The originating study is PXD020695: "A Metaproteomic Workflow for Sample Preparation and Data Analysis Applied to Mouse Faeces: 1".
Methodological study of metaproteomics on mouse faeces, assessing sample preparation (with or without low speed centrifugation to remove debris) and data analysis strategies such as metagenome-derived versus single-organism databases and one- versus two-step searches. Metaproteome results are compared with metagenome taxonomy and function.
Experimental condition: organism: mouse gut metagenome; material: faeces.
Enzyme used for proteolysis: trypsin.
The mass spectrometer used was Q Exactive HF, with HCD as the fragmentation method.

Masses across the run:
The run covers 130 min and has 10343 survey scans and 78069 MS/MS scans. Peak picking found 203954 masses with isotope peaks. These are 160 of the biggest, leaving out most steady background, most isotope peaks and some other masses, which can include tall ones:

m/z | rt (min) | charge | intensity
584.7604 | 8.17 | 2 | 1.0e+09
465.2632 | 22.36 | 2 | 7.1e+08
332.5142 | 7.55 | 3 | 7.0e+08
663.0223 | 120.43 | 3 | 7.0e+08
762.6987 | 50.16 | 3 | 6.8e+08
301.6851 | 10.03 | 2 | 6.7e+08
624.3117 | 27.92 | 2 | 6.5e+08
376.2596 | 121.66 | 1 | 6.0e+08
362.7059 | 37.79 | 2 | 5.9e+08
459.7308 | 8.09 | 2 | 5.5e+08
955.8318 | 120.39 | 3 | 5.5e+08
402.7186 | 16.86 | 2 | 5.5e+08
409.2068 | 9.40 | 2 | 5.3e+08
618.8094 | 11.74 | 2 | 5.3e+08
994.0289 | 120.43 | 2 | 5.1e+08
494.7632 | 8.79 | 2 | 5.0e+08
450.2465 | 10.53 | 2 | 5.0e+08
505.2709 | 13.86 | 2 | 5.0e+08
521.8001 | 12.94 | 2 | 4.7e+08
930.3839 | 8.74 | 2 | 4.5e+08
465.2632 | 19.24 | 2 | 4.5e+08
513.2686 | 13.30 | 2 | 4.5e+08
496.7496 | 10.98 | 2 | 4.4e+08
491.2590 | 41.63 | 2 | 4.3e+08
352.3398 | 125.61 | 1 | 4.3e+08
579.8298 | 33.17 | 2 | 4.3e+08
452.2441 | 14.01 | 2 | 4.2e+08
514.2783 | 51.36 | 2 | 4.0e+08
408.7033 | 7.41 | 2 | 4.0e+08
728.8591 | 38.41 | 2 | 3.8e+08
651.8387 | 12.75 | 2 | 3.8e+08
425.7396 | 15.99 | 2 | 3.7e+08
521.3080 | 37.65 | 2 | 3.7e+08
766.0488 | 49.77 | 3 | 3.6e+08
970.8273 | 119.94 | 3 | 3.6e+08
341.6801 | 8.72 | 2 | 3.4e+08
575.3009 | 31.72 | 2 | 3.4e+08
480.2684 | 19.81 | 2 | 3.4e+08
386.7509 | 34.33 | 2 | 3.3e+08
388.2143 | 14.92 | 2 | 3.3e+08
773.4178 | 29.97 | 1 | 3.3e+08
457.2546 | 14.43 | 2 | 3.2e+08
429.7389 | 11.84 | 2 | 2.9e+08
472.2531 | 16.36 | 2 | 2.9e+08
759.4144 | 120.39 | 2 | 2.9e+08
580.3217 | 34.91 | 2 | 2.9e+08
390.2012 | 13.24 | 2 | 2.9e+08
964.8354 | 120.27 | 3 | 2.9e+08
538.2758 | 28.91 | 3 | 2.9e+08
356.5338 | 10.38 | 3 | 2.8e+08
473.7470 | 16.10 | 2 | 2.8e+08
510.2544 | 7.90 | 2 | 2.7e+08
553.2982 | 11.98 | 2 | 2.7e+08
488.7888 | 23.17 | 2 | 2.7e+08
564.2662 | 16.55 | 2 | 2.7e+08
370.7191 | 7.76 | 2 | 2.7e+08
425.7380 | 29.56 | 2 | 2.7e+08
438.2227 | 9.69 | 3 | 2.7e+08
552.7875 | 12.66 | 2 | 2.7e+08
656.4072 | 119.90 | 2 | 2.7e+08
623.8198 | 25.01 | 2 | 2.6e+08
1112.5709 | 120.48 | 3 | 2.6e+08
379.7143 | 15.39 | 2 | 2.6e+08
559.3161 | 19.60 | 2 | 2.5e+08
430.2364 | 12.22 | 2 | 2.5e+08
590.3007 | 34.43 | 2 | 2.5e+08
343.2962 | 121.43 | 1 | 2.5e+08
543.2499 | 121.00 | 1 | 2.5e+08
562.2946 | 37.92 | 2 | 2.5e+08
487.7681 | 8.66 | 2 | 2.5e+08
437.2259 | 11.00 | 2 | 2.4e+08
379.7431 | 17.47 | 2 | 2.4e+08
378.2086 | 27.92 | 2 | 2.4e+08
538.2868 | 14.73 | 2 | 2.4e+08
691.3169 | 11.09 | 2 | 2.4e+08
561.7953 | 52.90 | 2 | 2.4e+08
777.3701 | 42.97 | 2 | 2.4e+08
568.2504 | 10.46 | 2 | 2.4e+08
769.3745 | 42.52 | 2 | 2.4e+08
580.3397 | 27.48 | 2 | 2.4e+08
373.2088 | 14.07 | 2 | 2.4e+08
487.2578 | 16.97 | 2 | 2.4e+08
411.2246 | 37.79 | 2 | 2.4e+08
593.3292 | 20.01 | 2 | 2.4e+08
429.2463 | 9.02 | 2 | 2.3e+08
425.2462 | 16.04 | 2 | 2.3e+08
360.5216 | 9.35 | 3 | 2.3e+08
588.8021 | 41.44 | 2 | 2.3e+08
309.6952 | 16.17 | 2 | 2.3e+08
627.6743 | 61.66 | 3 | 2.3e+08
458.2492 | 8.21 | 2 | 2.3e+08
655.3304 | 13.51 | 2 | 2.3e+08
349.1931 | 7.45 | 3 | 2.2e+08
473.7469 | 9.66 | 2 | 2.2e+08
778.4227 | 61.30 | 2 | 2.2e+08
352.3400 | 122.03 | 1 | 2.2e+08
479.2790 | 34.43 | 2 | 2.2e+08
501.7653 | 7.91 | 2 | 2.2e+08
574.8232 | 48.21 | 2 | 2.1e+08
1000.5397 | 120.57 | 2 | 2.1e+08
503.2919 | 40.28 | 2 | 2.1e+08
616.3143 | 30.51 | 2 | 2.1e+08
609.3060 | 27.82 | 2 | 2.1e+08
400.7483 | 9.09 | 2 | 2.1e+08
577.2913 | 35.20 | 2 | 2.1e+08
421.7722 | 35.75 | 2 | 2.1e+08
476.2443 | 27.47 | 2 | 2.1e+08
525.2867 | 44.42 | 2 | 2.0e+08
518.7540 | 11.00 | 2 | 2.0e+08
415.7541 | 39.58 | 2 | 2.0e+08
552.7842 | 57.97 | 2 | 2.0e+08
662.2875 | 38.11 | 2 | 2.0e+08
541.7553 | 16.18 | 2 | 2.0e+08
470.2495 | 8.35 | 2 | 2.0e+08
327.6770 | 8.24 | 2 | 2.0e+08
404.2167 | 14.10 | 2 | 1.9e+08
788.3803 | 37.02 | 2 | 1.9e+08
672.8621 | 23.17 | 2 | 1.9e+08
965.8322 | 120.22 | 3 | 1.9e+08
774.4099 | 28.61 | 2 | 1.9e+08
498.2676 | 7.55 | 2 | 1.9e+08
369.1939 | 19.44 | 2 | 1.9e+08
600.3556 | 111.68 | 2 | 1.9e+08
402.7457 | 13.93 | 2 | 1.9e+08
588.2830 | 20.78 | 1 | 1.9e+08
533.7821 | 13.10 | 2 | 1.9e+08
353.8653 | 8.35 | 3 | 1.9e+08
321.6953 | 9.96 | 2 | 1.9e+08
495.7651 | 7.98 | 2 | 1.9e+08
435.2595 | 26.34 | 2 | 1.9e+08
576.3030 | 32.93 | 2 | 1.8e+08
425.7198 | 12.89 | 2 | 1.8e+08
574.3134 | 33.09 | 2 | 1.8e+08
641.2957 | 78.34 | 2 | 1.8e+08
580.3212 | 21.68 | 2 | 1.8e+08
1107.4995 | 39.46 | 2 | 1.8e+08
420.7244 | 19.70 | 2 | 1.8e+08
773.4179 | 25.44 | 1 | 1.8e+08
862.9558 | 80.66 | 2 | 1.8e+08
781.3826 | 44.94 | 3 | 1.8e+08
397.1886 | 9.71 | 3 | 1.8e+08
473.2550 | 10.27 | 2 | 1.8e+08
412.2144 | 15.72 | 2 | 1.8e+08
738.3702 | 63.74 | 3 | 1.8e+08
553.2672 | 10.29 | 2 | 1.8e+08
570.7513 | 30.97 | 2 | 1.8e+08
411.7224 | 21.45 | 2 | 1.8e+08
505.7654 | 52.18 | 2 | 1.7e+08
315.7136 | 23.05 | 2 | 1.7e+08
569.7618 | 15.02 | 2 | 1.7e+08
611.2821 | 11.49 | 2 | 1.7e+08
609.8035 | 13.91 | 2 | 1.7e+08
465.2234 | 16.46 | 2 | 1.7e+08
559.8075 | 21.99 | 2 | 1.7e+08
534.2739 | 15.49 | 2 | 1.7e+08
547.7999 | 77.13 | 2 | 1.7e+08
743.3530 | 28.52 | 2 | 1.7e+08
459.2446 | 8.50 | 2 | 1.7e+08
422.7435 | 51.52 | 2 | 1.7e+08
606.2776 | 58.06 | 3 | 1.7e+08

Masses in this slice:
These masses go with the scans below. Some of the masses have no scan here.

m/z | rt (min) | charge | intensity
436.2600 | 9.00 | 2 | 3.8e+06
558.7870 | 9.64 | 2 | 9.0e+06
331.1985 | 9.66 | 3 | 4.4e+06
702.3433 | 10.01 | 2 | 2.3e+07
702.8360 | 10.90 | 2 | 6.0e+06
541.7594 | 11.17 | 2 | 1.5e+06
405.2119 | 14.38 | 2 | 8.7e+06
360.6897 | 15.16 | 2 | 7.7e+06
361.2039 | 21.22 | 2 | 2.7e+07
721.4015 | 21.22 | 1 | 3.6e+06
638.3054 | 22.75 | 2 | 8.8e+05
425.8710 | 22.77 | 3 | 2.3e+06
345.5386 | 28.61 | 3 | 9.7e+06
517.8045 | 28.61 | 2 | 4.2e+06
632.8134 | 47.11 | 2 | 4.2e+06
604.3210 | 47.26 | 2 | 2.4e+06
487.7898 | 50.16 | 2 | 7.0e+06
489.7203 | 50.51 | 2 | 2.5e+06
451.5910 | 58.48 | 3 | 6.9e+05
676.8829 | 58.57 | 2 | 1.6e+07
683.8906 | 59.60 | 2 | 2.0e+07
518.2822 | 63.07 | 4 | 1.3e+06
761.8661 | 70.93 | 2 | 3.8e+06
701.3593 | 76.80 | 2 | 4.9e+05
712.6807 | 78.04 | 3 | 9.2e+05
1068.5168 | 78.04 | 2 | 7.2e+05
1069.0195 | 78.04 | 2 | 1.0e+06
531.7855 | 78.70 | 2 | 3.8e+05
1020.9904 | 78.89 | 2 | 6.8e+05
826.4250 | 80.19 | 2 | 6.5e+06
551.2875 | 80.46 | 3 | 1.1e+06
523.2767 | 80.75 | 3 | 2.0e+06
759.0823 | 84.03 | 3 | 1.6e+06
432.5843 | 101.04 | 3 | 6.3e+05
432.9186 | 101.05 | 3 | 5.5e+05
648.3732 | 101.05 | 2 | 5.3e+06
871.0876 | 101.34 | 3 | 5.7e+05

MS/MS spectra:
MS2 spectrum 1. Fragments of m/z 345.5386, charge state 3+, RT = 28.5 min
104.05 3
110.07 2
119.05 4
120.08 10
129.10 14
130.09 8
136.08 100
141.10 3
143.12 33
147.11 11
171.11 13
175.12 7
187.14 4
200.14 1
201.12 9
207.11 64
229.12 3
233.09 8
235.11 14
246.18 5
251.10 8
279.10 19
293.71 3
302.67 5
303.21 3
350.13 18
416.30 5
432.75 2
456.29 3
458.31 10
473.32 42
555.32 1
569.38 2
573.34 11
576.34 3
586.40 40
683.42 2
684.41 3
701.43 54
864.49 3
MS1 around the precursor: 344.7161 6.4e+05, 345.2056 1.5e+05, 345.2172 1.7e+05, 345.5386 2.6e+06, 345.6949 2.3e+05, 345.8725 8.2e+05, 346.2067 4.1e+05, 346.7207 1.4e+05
Leading candidate: VAYDLGLRK (confidence 99%)
Marked peaks: 129.10 y1-H2O+; 130.09 y1-NH3+; 136.08 imm Y; 143.12 a2+; 147.11 y1+; 171.11 b2+; 200.14 y3-NH3++; 201.12 internal DL-CO; 207.11 internal AY-CO; 229.12 internal DL; 235.11 internal AY; 251.10 internal YD-CO; 279.10 internal YD; 293.71 y5++; 303.21 y2+; 350.13 internal AYD; 416.30 y3+; 432.75 y7++; 456.29 y4-NH3+; 473.32 y4+; 569.38 y5-NH3+; 586.40 y5+; 683.42 y6-H2O+; 684.41 y6-NH3+; 701.43 y6+; 864.49 y7+

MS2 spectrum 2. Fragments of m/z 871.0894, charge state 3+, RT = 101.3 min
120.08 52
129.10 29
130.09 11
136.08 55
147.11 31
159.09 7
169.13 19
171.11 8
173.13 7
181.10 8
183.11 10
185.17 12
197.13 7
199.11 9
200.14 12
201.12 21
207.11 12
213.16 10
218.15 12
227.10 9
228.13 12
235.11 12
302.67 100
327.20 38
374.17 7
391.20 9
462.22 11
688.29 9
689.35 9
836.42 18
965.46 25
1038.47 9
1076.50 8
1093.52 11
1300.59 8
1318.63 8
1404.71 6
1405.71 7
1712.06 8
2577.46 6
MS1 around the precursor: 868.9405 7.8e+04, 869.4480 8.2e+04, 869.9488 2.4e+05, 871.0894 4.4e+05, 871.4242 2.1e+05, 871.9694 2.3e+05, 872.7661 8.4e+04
Leading candidate: YAENINPEFAGPTIQEFNLDEAK picked at isotope +1 (confidence 85%)
Marked peaks: 120.08 imm F; 129.10 y1-H2O+; 130.09 y1-NH3+; 136.08 imm Y; 147.11 y1+; 171.11 internal PT-CO; 181.10 internal PT-H2O; 199.11 internal PT; 200.14 y2-H2O+; 201.12 y2-NH3+; 207.11 a2+; 218.15 y2+; 227.10 internal PE; 228.13 internal NI; 235.11 b2+; 374.17 internal PEF; 462.22 y4+; 688.29 b6-NH3+; 689.35 y6+; 836.42 y7+; 965.46 y8+; 1076.50 y9-NH3+; 1093.52 y9+; 1404.71 y12+; 1405.71 y12+ 13C

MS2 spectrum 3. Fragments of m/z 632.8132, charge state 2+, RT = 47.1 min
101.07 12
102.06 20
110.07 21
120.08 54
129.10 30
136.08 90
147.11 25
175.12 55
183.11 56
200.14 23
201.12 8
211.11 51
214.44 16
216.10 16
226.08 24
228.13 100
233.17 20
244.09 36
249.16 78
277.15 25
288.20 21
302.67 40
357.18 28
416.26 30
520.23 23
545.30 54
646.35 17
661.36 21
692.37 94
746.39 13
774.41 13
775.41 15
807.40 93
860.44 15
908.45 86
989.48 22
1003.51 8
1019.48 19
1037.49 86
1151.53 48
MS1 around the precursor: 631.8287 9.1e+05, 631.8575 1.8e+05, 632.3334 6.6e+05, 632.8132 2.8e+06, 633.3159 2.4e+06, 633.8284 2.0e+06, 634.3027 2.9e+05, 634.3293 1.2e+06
Leading candidate: INETDFEQIR (confidence 99%)
Marked peaks: 101.07 imm Q; 102.06 imm E; 120.08 imm F; 175.12 y1+; 200.14 a2+; 211.11 b2-NH3+; 216.10 internal NE-CO; 226.08 internal NE-H2O; 228.13 b2+; 244.09 internal NE; 288.20 y2+; 357.18 b3+; 416.26 y3+; 545.30 y4+; 692.37 y5+; 807.40 y6+; 908.45 y7+; 1019.48 y8-H2O+; 1037.49 y8+; 1151.53 y9+

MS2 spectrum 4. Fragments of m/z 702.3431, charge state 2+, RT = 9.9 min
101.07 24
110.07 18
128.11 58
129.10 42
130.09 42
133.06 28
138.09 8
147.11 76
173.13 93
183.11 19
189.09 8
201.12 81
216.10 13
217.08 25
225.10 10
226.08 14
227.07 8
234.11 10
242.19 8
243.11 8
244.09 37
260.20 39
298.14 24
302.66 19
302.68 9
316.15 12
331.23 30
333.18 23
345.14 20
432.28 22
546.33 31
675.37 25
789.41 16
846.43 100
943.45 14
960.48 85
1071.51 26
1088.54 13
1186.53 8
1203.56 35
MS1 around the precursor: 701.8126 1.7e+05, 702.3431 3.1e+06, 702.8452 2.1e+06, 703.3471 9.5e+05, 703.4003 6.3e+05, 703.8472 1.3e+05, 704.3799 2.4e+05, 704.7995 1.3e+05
Leading candidate: VTDQNGNENTALK (confidence 99%)
Marked peaks: 101.07 imm Q; 129.10 y1-H2O+; 130.09 y1-NH3+; 147.11 y1+; 173.13 a2+; 183.11 b2-H2O+; 189.09 internal TD-CO; 201.12 b2+; 216.10 internal NT; 217.08 internal TD; 242.19 y2-H2O+; 243.11 internal QN; 244.09 internal DQ; 260.20 y2+; 298.14 b3-H2O+; 316.15 b3+; 331.23 y3+; 345.14 internal TDQ; 432.28 y4+; 546.33 y5+; 675.37 y6+; 789.41 y7+; 846.43 y8+; 943.45 y9-NH3+; 960.48 y9+; 1071.51 y10-NH3+; 1088.54 y10+; 1186.53 y11-NH3+; 1203.56 y11+

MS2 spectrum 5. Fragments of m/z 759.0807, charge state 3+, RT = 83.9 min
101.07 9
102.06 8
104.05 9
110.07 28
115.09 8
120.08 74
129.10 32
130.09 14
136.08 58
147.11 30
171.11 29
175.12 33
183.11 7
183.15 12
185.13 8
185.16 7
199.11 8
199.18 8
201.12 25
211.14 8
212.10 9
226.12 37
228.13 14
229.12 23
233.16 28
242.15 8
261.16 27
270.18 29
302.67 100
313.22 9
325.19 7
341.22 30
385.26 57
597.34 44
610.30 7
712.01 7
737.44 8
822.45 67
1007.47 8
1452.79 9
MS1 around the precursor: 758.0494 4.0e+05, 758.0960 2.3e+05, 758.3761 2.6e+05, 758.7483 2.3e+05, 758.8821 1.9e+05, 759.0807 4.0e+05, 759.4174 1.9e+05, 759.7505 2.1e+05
Leading candidate: IGVAISDRPEGPFIPQPDPIR picked at isotope +1 (confidence 90%)
Marked peaks: 101.07 imm Q; 102.06 imm E; 120.08 imm F; 171.11 b2+; 175.12 y1+; 228.13 internal GVA; 270.18 b3+; 313.22 a4+; 341.22 b4+; 385.26 y3+; 597.34 y5+; 822.45 y7+; 1452.79 b14+

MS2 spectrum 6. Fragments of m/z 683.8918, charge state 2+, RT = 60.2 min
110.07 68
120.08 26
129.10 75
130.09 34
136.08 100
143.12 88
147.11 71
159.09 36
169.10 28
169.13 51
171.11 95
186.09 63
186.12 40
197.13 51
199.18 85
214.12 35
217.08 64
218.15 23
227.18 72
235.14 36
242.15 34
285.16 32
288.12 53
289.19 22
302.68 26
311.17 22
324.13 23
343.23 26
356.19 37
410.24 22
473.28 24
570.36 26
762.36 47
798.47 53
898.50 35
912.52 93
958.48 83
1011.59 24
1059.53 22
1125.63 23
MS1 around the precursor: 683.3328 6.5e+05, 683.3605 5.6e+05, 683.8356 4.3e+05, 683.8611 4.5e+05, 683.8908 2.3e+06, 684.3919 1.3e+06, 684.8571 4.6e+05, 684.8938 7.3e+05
Leading candidate: no reliable match

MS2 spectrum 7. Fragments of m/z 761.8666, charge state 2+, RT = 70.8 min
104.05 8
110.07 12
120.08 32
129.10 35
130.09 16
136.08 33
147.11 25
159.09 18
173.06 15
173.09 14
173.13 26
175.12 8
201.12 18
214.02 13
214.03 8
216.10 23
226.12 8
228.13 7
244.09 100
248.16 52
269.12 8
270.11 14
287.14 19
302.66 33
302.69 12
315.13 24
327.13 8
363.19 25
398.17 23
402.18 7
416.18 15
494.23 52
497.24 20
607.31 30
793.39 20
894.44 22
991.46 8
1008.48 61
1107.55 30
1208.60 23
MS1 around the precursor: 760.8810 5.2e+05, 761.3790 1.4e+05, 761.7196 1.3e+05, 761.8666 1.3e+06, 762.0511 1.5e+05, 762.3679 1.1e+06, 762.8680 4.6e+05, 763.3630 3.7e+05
Leading candidate: no reliable match

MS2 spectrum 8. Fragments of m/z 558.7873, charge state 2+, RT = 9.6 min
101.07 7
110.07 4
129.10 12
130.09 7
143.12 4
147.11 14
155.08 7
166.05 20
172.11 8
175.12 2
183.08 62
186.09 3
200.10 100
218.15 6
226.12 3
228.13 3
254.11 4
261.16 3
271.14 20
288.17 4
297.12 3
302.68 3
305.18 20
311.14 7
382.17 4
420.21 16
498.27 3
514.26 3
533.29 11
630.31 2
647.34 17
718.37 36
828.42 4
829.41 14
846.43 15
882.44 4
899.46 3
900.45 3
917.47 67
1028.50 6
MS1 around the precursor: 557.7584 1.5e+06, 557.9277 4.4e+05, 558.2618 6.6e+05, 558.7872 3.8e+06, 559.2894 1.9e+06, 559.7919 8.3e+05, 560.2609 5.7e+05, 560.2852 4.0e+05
Leading candidate: AQAQANLDSAK (confidence 99%)
Marked peaks: 101.07 imm Q; 129.10 y1-H2O+; 130.09 y1-NH3+; 147.11 y1+; 172.11 a2+; 183.08 b2-NH3+; 186.09 internal AN; 200.10 b2+; 218.15 y2+; 228.13 internal NL; 254.11 b3-NH3+; 271.14 b3+; 305.18 y3+; 382.17 b4-NH3+; 420.21 y4+; 514.26 y10-H2O++; 533.29 y5+; 630.31 y6-NH3+; 647.34 y6+; 718.37 y7+; 828.42 y8-H2O+; 829.41 y8-NH3+; 846.43 y8+; 899.46 y9-H2O+; 900.45 y9-NH3+; 917.47 y9+; 1028.50 y10-NH3+

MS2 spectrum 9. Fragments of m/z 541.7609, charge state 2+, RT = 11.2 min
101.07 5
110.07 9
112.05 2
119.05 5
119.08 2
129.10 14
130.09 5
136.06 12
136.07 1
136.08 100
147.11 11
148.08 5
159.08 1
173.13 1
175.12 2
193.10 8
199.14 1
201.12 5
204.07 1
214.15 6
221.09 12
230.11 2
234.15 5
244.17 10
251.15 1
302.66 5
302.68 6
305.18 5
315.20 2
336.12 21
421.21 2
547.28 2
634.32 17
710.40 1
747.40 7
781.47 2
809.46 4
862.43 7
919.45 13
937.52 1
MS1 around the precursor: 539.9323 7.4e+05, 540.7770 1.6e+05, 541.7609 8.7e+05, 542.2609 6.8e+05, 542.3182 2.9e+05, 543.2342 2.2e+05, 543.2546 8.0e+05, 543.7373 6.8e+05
Leading candidate: YGDLSNQASK (confidence 99%)
Marked peaks: 101.07 imm Q; 129.10 y1-H2O+; 130.09 y1-NH3+; 136.08 imm Y; 147.11 y1+; 159.08 internal AS; 173.13 internal LS-CO; 193.10 a2+; 201.12 internal LS; 221.09 b2+; 234.15 y2+; 305.18 y3+; 336.12 b3+; 547.28 y5+; 634.32 y6+; 747.40 y7+; 862.43 y8+; 919.45 y9+

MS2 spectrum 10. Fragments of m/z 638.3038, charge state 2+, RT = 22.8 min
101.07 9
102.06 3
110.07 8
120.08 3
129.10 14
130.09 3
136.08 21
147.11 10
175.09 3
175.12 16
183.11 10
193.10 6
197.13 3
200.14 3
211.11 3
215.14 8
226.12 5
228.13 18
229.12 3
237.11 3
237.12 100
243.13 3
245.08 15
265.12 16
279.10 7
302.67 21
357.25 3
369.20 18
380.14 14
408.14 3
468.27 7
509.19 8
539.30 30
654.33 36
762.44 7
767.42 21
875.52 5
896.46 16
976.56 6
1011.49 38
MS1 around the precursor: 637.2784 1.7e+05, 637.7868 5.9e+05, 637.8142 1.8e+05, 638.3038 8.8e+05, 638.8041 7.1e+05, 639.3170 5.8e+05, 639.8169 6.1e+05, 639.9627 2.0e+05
Leading candidate: TYDEIDAVGHR (confidence 99%)
Marked peaks: 102.06 imm E; 110.07 imm H; 136.08 imm Y; 175.12 y1+; 215.14 internal EI-CO; 228.13 internal AVG; 229.12 internal ID; 237.12 a2+; 243.13 internal EI; 245.08 internal DE; 265.12 b2+; 279.10 internal YD; 369.20 y3+; 380.14 b3+; 408.14 internal YDE; 468.27 y4+; 509.19 b4+; 539.30 y5+; 654.33 y6+; 767.42 y7+; 896.46 y8+; 1011.49 y9+

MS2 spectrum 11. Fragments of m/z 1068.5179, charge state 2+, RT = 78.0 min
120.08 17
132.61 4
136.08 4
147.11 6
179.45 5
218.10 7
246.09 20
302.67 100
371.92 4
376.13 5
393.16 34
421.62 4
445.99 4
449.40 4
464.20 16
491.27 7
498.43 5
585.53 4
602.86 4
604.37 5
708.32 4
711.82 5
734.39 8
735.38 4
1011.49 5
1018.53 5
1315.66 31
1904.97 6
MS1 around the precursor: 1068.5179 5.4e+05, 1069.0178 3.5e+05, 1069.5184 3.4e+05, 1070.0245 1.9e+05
Leading candidate: NMFAVGSNPEAANVSGVNVMK (confidence 90%)
Marked peaks: 120.08 imm F; 147.11 y1+; 218.10 a2+; 246.09 b2+; 376.13 b3-NH3+; 393.16 b3+; 464.20 b4+; 491.27 y4+; 734.39 y7+; 1011.49 y20++; 1018.53 y10+; 1315.66 y13+

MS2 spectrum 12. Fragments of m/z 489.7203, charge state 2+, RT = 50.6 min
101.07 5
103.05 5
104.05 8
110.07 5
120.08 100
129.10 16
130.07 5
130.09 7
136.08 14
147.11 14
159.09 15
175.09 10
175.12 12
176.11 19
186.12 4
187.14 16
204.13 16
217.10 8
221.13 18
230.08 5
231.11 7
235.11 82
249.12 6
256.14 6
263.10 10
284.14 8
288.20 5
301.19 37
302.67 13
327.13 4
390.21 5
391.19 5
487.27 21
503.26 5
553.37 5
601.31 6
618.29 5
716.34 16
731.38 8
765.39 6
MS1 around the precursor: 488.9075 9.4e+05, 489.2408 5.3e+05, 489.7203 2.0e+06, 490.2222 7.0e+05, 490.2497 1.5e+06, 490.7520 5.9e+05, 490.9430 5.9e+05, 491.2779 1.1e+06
Leading candidate: DFDNPWGK (confidence 99%)
Marked peaks: 120.08 imm F; 129.10 y1-H2O+; 130.09 y1-NH3+; 147.11 y1+; 159.09 imm W; 186.12 y2-H2O+; 204.13 y2+; 230.08 internal DN; 235.11 a2+; 256.14 internal PW-CO; 263.10 b2+; 284.14 internal PW; 327.13 internal DNP; 390.21 y3+; 487.27 y4+; 601.31 y5+; 716.34 y6+

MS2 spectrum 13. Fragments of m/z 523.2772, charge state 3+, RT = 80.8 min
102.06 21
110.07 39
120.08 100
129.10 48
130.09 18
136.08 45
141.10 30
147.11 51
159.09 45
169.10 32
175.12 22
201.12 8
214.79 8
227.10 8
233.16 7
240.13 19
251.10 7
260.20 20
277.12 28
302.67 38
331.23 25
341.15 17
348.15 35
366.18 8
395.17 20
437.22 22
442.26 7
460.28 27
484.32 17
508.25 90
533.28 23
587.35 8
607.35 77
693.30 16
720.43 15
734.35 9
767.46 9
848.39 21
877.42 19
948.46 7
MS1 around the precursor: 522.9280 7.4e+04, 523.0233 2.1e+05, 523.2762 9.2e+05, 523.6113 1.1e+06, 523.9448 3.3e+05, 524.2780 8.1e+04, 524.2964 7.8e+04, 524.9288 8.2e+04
Leading candidate: LDHAAPENIFEALK (confidence 99%)
Marked peaks: 102.06 imm E; 110.07 imm H; 120.08 imm F; 129.10 y1-H2O+; 130.09 y1-NH3+; 141.10 internal AP-CO; 147.11 y1+; 169.10 internal AP; 201.12 a2+; 227.10 internal PE; 240.13 internal AAP; 260.20 y2+; 277.12 internal FE; 331.23 y3+; 341.15 internal PEN; 348.15 internal FEA; 366.18 b3+; 395.17 internal DHAA; 437.22 b4+; 442.26 y4-H2O+; 460.28 y4+; 508.25 b5+; 607.35 y5+; 720.43 y6+; 734.35 b7+; 848.39 b8+

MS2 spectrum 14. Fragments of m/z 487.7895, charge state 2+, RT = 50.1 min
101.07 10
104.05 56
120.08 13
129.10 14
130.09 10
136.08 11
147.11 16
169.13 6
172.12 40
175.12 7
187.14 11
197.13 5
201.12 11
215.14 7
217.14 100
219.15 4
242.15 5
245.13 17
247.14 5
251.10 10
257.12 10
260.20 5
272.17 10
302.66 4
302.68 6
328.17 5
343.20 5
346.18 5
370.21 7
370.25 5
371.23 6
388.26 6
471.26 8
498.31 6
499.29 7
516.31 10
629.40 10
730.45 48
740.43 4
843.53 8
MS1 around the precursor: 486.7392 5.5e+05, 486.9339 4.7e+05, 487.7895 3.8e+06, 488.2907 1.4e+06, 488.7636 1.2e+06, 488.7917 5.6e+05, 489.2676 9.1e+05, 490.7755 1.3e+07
Leading candidate: MLTLQQIK (confidence 99%)
Marked peaks: 101.07 imm Q; 104.05 imm M; 129.10 y1-H2O+; 130.09 y1-NH3+; 147.11 y1+; 187.14 internal LT-CO; 197.13 internal LT-H2O; 215.14 internal LT; 217.14 a2+; 242.15 internal LQ; 245.13 b2+; 257.12 internal QQ; 260.20 y2+; 328.17 b3-H2O+; 343.20 internal TLQ; 346.18 b3+; 370.21 internal LQQ; 370.25 y3-H2O+; 371.23 y3-NH3+; 388.26 y3+; 471.26 internal TLQQ; 498.31 y4-H2O+; 499.29 y4-NH3+; 516.31 y4+; 629.40 y5+; 730.45 y6+; 843.53 y7+

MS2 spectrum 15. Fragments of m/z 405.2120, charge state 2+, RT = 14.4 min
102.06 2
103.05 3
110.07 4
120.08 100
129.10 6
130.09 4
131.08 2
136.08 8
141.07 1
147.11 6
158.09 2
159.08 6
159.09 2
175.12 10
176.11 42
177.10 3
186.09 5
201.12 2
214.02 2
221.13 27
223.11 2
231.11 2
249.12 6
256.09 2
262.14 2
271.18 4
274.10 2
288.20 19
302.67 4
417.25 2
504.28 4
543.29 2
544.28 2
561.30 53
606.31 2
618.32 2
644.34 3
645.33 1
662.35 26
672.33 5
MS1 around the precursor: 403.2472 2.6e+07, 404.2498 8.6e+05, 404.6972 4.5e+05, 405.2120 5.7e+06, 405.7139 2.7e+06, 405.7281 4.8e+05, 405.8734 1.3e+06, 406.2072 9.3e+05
Leading candidate: FTGSEIR (confidence 98%)
Marked peaks: 102.06 imm E; 120.08 imm F; 131.08 internal TG-CO; 141.07 internal TG-H2O; 158.09 y1-NH3+; 159.08 internal TG; 175.12 y1+; 221.13 a2+; 231.11 b2-H2O+; 249.12 b2+; 256.09 internal GSE-H2O; 271.18 y2-NH3+; 274.10 internal GSE; 288.20 y2+; 417.25 y3+; 504.28 y4+; 543.29 y5-H2O+; 544.28 y5-NH3+; 561.30 y5+; 644.34 y6-H2O+; 645.33 y6-NH3+; 662.35 y6+

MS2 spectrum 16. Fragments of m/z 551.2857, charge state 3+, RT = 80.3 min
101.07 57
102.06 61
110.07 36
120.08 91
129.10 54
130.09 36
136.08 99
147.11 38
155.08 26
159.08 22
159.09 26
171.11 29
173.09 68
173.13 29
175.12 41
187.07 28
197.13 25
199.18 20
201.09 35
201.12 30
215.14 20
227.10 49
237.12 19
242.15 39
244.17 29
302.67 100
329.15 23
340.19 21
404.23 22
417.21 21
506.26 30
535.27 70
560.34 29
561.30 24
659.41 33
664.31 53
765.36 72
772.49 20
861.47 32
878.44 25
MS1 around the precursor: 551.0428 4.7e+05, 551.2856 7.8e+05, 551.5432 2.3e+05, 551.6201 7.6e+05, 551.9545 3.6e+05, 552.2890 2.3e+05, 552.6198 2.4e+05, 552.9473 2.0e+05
Leading candidate: LGITYPEITEMQTR (confidence 99%)
Marked peaks: 101.07 imm Q; 102.06 imm E; 136.08 imm Y; 171.11 b2+; 175.12 y1+; 340.19 internal PEI; 404.23 y3+; 535.27 y4+; 664.31 y5+; 765.36 y6+; 878.44 y7+

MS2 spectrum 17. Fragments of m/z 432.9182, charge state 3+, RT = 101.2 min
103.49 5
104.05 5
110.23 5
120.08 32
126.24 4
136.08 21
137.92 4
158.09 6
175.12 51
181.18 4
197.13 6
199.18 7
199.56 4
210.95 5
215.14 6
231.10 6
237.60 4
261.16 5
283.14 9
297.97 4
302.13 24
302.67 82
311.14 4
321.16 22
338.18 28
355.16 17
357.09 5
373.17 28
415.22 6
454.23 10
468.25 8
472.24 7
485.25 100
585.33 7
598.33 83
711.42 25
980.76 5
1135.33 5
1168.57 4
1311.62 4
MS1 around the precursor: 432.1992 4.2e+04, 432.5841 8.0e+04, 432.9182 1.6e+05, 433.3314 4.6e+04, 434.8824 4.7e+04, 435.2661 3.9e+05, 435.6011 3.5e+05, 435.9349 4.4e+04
Leading candidate: ITEAAVLLFYR picked at isotope +1 (confidence 99%)
Marked peaks: 120.08 imm F; 136.08 imm Y; 158.09 y1-NH3+; 175.12 y1+; 197.13 b2-H2O+; 215.14 b2+; 231.10 internal TE; 261.16 internal LF; 283.14 internal FY-CO; 302.13 internal TEA; 311.14 internal FY; 321.16 y2-NH3+; 338.18 y2+; 373.17 internal TEAA; 415.22 b4+; 468.25 b5-H2O+; 485.25 y3+; 585.33 b6+; 598.33 y4+; 711.42 y5+

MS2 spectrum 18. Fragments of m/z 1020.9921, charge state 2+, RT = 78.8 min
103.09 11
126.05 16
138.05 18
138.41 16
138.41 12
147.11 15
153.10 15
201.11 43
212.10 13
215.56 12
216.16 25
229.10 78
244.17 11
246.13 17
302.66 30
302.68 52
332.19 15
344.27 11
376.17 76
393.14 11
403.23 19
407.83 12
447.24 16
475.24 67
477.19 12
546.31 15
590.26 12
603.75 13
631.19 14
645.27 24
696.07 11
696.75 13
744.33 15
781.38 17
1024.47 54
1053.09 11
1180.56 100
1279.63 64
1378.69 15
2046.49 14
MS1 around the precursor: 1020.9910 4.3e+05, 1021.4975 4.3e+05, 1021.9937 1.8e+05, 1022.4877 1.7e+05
Leading candidate: no confident match

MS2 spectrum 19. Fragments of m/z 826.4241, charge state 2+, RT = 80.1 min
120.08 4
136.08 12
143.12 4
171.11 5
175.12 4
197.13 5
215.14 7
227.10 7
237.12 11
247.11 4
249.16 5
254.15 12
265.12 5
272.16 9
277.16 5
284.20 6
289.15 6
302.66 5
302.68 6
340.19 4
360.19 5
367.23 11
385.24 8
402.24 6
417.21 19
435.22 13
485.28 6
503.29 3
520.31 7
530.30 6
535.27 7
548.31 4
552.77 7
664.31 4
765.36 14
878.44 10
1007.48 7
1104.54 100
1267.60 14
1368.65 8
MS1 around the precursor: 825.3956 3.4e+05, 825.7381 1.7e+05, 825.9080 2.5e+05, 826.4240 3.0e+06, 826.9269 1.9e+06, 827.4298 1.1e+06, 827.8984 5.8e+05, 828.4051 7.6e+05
The same neutral mass as scan 16, in a different charge state and at about the same time. The peaks in common include that scan's b2+, y1+, y4+, y5+, y6+ and y7+.
Leading candidate: LGITYPEITEMQTR (confidence 99%)
Marked peaks: 136.08 imm Y; 143.12 a2+; 171.11 b2+; 175.12 y1+; 197.13 internal IT-H2O; 215.14 internal IT; 227.10 internal PE; 237.12 internal TY-CO; 247.11 internal TY-H2O; 254.15 internal GIT-H2O; 265.12 internal TY; 272.16 internal GIT; 284.20 b3+; 340.19 internal PEI; 367.23 b4-H2O+; 385.24 b4+; 435.22 internal GITY; 520.31 a5+; 530.30 b5-H2O+; 535.27 y4+; 548.31 b5+; 552.77 y9++; 664.31 y5+; 765.36 y6+; 878.44 y7+; 1007.48 y8+; 1104.54 y9+; 1267.60 y10+; 1368.65 y11+

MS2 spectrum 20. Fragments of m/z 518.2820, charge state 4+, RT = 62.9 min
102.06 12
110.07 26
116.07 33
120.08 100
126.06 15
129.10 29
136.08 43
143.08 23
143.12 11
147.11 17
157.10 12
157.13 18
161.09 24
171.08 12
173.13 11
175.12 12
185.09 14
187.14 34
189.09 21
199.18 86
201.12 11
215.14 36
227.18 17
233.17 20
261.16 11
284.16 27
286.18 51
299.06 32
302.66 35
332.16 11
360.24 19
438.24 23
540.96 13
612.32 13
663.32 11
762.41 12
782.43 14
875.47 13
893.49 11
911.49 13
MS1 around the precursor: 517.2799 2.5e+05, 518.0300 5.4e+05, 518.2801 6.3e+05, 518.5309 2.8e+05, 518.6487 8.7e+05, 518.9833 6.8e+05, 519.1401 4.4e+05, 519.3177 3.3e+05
Leading candidate: STIFPSFVGHTIAVHDGRK picked at isotope +1 (confidence 90%)
Marked peaks: 110.07 imm H; 120.08 imm F; 129.10 y1-H2O+; 147.11 y1+; 161.09 a2+; 171.08 b2-H2O+; 189.09 b2+; 284.16 b3-H2O+; 286.18 internal TIA; 332.16 internal FPS; 360.24 y3+; 540.96 y15+++; 612.32 y5+; 762.41 y14++; 782.43 y7+

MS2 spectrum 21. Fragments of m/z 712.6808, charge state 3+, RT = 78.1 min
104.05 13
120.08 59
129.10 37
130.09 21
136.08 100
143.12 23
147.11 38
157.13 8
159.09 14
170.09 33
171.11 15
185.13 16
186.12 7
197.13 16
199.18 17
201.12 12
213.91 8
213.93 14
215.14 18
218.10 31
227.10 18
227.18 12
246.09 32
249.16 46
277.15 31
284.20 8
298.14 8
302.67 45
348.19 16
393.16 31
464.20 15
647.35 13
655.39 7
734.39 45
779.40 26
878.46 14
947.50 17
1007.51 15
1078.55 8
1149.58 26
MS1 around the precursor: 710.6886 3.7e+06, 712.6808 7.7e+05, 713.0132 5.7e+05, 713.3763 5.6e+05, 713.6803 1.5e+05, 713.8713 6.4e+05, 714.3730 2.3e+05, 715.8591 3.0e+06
Same neutral mass as scan 11, in a different charge state and at about the same time. Shared peaks include that scan's b2+, b3+, b4+, y1+ and y7+.
Leading candidate: NMFAVGSNPEAANVSGVNVMK (confidence 90%)
Marked peaks: 104.05 imm M; 120.08 imm F; 129.10 y1-H2O+; 130.09 y1-NH3+; 147.11 y1+; 218.10 a2+; 246.09 b2+; 298.14 internal PEA; 393.16 b3+; 464.20 b4+; 647.35 y6+; 734.39 y7+; 947.50 y9+

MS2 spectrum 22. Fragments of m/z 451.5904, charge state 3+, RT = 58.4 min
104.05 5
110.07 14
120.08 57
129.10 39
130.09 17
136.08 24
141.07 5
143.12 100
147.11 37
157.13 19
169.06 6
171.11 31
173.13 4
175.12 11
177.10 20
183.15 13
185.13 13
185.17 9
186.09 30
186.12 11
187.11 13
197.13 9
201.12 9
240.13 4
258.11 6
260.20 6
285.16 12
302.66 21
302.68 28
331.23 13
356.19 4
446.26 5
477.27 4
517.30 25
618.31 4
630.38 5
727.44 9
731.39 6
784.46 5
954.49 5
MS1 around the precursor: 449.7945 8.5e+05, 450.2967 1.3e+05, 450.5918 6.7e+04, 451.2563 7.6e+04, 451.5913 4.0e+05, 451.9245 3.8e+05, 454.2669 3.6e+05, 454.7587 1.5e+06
Leading candidate: AVANVNGPIADALK (confidence 99%)
Marked peaks: 129.10 y1-H2O+; 130.09 y1-NH3+; 143.12 a2+; 147.11 y1+; 171.11 b2+; 258.11 internal ADA; 260.20 y2+; 285.16 internal VAN; 331.23 y3+; 356.19 b4+; 446.26 y4+; 517.30 y5+; 630.38 y6+; 727.44 y7+; 784.46 y8+

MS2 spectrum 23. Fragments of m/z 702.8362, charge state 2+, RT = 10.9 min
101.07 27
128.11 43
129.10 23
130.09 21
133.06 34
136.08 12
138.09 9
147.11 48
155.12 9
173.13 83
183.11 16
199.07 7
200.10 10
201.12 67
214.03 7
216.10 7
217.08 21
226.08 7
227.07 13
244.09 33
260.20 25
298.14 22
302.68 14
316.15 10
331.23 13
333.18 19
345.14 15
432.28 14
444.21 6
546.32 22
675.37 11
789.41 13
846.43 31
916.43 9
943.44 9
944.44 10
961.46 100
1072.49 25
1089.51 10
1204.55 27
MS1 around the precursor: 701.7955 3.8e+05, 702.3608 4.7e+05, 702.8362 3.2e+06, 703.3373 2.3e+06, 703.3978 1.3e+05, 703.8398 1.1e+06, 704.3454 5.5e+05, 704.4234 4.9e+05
Compared with scan 4, this peptide measures about 0.99 Da heavier. Recurring here: that scan's y1+, y2+, y3+, y4+, y5+, y6+, y7+ and y8+. Shifted by that mass: that scan's y9+ to 961.46, y10+ to 1089.51, y11+ to 1204.55.
Leading candidate: VTDQN(+0.98)GNENTALK (confidence 99%)
Marked peaks: 101.07 imm Q; 129.10 y1-H2O+; 130.09 y1-NH3+; 147.11 y1+; 173.13 a2+; 183.11 b2-H2O+; 199.07 internal TD-H2O; 201.12 b2+; 216.10 internal NT; 217.08 internal TD; 244.09 internal DQ; 260.20 y2+; 298.14 b3-H2O+; 316.15 b3+; 331.23 y3+; 345.14 internal TDQ; 432.28 y4+; 444.21 b4+; 546.32 y5+; 675.37 y6+; 789.41 y7+; 846.43 y8+; 943.44 y9-H2O+; 944.44 y9-NH3+; 961.46 y9+; 1072.49 y10-NH3+; 1089.51 y10+; 1204.55 y11+

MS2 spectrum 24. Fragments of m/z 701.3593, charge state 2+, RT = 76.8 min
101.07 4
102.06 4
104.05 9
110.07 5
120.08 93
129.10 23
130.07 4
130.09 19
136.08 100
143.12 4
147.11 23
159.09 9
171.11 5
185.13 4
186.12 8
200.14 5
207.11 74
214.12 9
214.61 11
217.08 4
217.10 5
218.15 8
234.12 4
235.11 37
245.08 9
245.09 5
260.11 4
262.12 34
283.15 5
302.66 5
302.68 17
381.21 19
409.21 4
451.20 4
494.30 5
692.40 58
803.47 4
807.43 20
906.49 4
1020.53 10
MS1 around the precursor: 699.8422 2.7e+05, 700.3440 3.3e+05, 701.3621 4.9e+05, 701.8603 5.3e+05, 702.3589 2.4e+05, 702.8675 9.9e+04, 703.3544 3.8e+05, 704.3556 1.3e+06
Leading candidate: AYFNVDPTLYAK (confidence 99%)
Marked peaks: 120.08 imm F; 129.10 y1-H2O+; 130.09 y1-NH3+; 136.08 imm Y; 147.11 y1+; 186.12 internal NV-CO; 200.14 y2-H2O+; 207.11 a2+; 214.12 internal NV; 217.10 b2-H2O+; 218.15 y2+; 234.12 internal FN-CO; 235.11 b2+; 262.12 internal FN; 381.21 y3+; 494.30 y4+; 692.40 y6+; 807.43 y7+; 906.49 y8+; 1020.53 y9+

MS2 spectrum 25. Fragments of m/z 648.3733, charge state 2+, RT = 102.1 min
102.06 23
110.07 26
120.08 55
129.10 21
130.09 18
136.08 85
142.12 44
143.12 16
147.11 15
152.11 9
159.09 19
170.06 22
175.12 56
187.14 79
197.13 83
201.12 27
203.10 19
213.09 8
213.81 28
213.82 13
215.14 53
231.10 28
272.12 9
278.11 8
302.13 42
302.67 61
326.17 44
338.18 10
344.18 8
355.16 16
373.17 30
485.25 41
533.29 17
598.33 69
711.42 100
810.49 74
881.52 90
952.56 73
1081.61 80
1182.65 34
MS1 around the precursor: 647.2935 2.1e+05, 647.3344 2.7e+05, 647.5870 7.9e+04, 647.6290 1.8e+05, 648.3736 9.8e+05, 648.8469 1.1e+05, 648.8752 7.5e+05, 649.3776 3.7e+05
Leading candidate: ITEAAVLLFYR (confidence 99%)
Marked peaks: 102.06 imm E; 120.08 imm F; 136.08 imm Y; 175.12 y1+; 187.14 a2+; 197.13 b2-H2O+; 203.10 internal TE-CO; 213.09 internal TE-H2O; 215.14 b2+; 231.10 internal TE; 272.12 internal EAA; 302.13 internal TEA; 326.17 b3-H2O+; 338.18 y2+; 344.18 b3+; 373.17 internal TEAA; 485.25 y3+; 598.33 y4+; 711.42 y5+; 810.49 y6+; 881.52 y7+; 952.56 y8+; 1081.61 y9+; 1182.65 y10+

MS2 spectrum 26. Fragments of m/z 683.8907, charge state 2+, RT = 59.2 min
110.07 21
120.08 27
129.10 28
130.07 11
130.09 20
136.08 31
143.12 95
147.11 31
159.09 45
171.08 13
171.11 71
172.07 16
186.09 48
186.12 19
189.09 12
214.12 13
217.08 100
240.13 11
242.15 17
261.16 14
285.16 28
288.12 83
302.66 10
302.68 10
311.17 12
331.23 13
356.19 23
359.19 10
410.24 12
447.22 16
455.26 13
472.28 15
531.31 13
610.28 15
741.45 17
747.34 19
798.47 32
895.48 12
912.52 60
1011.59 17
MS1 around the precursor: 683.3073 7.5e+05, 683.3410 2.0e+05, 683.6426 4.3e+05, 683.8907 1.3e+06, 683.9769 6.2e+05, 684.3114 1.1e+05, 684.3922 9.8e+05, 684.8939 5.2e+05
Leading candidate: none found

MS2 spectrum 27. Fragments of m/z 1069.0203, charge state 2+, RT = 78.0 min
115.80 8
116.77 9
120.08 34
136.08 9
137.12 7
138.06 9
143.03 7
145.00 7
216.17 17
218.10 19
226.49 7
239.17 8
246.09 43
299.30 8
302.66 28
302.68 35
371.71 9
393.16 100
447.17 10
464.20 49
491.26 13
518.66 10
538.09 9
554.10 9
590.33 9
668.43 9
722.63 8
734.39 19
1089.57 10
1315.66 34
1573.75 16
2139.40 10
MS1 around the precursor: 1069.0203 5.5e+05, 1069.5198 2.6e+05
Leading candidate: NMFAVGSNPEAANVSGVNVMK picked at isotope +1 (confidence 90%)
Marked peaks: 120.08 imm F; 218.10 a2+; 246.09 b2+; 393.16 b3+; 447.17 b4-NH3+; 464.20 b4+; 491.26 y4+; 590.33 y5+; 734.39 y7+; 1089.57 y11+; 1315.66 y13+; 1573.75 y16+

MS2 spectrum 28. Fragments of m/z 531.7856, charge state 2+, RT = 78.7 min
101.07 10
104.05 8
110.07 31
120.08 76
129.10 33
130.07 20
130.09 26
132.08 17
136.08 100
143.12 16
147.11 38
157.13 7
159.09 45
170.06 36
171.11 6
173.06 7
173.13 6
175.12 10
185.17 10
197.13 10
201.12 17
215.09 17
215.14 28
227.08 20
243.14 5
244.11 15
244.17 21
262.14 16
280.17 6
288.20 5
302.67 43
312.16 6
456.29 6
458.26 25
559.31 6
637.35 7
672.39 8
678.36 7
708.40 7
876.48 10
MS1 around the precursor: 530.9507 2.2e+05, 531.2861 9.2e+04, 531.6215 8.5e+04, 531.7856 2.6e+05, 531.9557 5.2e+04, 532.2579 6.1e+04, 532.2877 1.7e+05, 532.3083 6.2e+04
Leading candidate: WGFLTPVDK (confidence 99%)
Marked peaks: 120.08 imm F; 129.10 y1-H2O+; 130.09 y1-NH3+; 147.11 y1+; 159.09 imm W; 244.11 b2+; 262.14 y2+; 312.16 internal PVD; 458.26 y4+; 559.31 y5+; 672.39 y6+; 876.48 y8+

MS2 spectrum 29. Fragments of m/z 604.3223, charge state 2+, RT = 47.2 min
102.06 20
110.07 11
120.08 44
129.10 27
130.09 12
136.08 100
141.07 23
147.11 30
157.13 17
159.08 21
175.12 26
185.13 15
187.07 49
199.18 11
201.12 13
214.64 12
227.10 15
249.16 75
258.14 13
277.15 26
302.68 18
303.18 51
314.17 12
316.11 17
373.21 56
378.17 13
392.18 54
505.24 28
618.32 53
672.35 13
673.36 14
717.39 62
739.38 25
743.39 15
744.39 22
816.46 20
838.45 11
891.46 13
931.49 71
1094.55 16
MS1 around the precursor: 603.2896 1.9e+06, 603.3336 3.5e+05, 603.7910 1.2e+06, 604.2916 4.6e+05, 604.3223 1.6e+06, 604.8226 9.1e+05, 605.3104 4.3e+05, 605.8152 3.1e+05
Leading candidate: IYDVVISDGAR (confidence 99%)
Marked peaks: 136.08 imm Y; 175.12 y1+; 201.12 internal IS; 249.16 a2+; 277.15 b2+; 303.18 y3+; 314.17 internal DVV; 378.17 internal YDV; 392.18 b3+; 505.24 y5+; 618.32 y6+; 717.39 y7+; 816.46 y8+; 931.49 y9+; 1094.55 y10+

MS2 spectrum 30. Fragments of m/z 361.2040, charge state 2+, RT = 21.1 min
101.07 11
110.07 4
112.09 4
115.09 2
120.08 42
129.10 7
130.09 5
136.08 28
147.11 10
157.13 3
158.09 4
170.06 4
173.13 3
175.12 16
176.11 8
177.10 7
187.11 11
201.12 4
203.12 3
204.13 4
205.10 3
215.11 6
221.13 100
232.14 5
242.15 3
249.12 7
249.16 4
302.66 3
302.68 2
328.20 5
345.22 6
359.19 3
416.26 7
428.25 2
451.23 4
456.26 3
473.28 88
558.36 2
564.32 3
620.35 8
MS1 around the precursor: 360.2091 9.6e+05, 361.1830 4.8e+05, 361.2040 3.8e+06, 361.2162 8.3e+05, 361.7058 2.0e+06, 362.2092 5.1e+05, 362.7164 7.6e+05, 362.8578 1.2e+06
Leading candidate: TFGAIGR (confidence 99%)
Marked peaks: 112.09 imm R-NH3; 120.08 imm F; 158.09 y1-NH3+; 175.12 y1+; 177.10 internal FG-CO; 205.10 internal FG; 215.11 y2-NH3+; 221.13 a2+; 232.14 y2+; 242.15 internal GAI; 249.12 b2+; 328.20 y3-NH3+; 345.22 y3+; 416.26 y4+; 456.26 y5-NH3+; 473.28 y5+; 620.35 y6+

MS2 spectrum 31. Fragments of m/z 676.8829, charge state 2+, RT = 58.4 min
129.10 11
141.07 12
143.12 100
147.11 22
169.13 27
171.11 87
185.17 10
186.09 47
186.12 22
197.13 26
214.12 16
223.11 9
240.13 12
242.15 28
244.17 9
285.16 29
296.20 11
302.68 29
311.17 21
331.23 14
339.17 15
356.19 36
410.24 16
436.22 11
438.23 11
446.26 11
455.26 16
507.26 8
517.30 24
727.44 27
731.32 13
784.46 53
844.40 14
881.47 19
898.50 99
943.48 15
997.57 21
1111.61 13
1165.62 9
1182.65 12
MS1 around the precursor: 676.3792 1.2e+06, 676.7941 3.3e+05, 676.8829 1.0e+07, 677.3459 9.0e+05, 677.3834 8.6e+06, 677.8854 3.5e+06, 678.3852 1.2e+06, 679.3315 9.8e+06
The same neutral mass as scan 22, in a different charge state and at about the same time. The peaks in common include scan 22's b2+, b4+, y1+, y3+, y4+, y5+, y7+ and y8+.
Leading candidate: AVANVNGPIADALK (confidence 99%)
Marked peaks: 129.10 y1-H2O+; 143.12 a2+; 147.11 y1+; 171.11 b2+; 186.09 internal AN; 186.12 internal NV-CO; 214.12 internal NV; 242.15 b3+; 285.16 internal VAN; 331.23 y3+; 339.17 b4-NH3+; 356.19 b4+; 438.23 b5-NH3+; 446.26 y4+; 455.26 b5+; 517.30 y5+; 727.44 y7+; 784.46 y8+; 881.47 y9-NH3+; 898.50 y9+; 997.57 y10+; 1111.61 y11+; 1165.62 y12-NH3+; 1182.65 y12+

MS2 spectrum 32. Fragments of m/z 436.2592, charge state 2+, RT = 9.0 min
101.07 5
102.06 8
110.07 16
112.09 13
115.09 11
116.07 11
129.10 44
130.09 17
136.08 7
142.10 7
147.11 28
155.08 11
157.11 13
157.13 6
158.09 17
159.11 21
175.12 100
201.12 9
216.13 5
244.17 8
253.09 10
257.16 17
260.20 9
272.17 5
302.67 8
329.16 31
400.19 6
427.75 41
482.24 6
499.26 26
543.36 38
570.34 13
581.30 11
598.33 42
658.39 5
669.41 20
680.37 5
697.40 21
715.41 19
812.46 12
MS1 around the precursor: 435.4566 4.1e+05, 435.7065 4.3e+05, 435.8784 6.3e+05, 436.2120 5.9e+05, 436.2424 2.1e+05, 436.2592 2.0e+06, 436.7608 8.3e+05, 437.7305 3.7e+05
Leading candidate: RGDAVVVR (confidence 99%)
Marked peaks: 112.09 imm R-NH3; 157.11 y1-H2O+; 158.09 y1-NH3+; 175.12 y1+; 257.16 y2-NH3+; 329.16 b3+; 400.19 b4+; 427.75 prec-NH3++; 482.24 b5-NH3+; 499.26 b5+; 543.36 y5+; 570.34 a6+; 581.30 b6-NH3+; 598.33 b6+; 658.39 y6+; 669.41 a7+; 680.37 b7-NH3+; 697.40 b7+; 715.41 y7+

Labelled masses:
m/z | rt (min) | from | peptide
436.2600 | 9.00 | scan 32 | RGDAVVVR
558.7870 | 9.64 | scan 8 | AQAQANLDSAK
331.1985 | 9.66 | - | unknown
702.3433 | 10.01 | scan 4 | VTDQNGNENTALK
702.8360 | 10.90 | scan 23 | VTDQN(+0.98)GNENTALK
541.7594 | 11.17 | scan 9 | YGDLSNQASK
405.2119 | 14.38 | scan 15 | FTGSEIR
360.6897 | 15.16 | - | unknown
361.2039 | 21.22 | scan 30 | TFGAIGR
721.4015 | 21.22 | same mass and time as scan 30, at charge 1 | TFGAIGR
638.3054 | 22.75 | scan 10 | TYDEIDAVGHR
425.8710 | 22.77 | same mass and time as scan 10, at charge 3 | TYDEIDAVGHR
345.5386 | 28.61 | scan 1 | VAYDLGLRK
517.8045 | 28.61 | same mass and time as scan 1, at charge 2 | VAYDLGLRK
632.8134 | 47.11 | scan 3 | INETDFEQIR
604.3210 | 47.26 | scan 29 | IYDVVISDGAR
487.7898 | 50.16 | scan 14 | MLTLQQIK
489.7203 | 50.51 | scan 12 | DFDNPWGK
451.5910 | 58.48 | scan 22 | AVANVNGPIADALK
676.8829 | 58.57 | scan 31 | AVANVNGPIADALK
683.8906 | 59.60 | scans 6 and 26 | unknown
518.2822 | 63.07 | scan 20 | STIFPSFVGHTIAVHDGRK picked at isotope +1
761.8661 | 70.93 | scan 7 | unknown
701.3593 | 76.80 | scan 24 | AYFNVDPTLYAK
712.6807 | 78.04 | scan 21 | NMFAVGSNPEAANVSGVNVMK
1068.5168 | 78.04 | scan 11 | NMFAVGSNPEAANVSGVNVMK
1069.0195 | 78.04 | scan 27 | NMFAVGSNPEAANVSGVNVMK picked at isotope +1
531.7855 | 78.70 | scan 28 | WGFLTPVDK
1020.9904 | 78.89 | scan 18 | unknown
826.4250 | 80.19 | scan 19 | LGITYPEITEMQTR
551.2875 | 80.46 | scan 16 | LGITYPEITEMQTR
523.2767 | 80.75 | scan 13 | LDHAAPENIFEALK
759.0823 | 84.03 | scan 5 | IGVAISDRPEGPFIPQPDPIR picked at isotope +1
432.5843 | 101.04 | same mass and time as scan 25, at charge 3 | ITEAAVLLFYR
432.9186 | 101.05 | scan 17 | ITEAAVLLFYR picked at isotope +1
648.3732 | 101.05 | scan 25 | ITEAAVLLFYR
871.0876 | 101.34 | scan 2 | YAENINPEFAGPTIQEFNLDEAK picked at isotope +1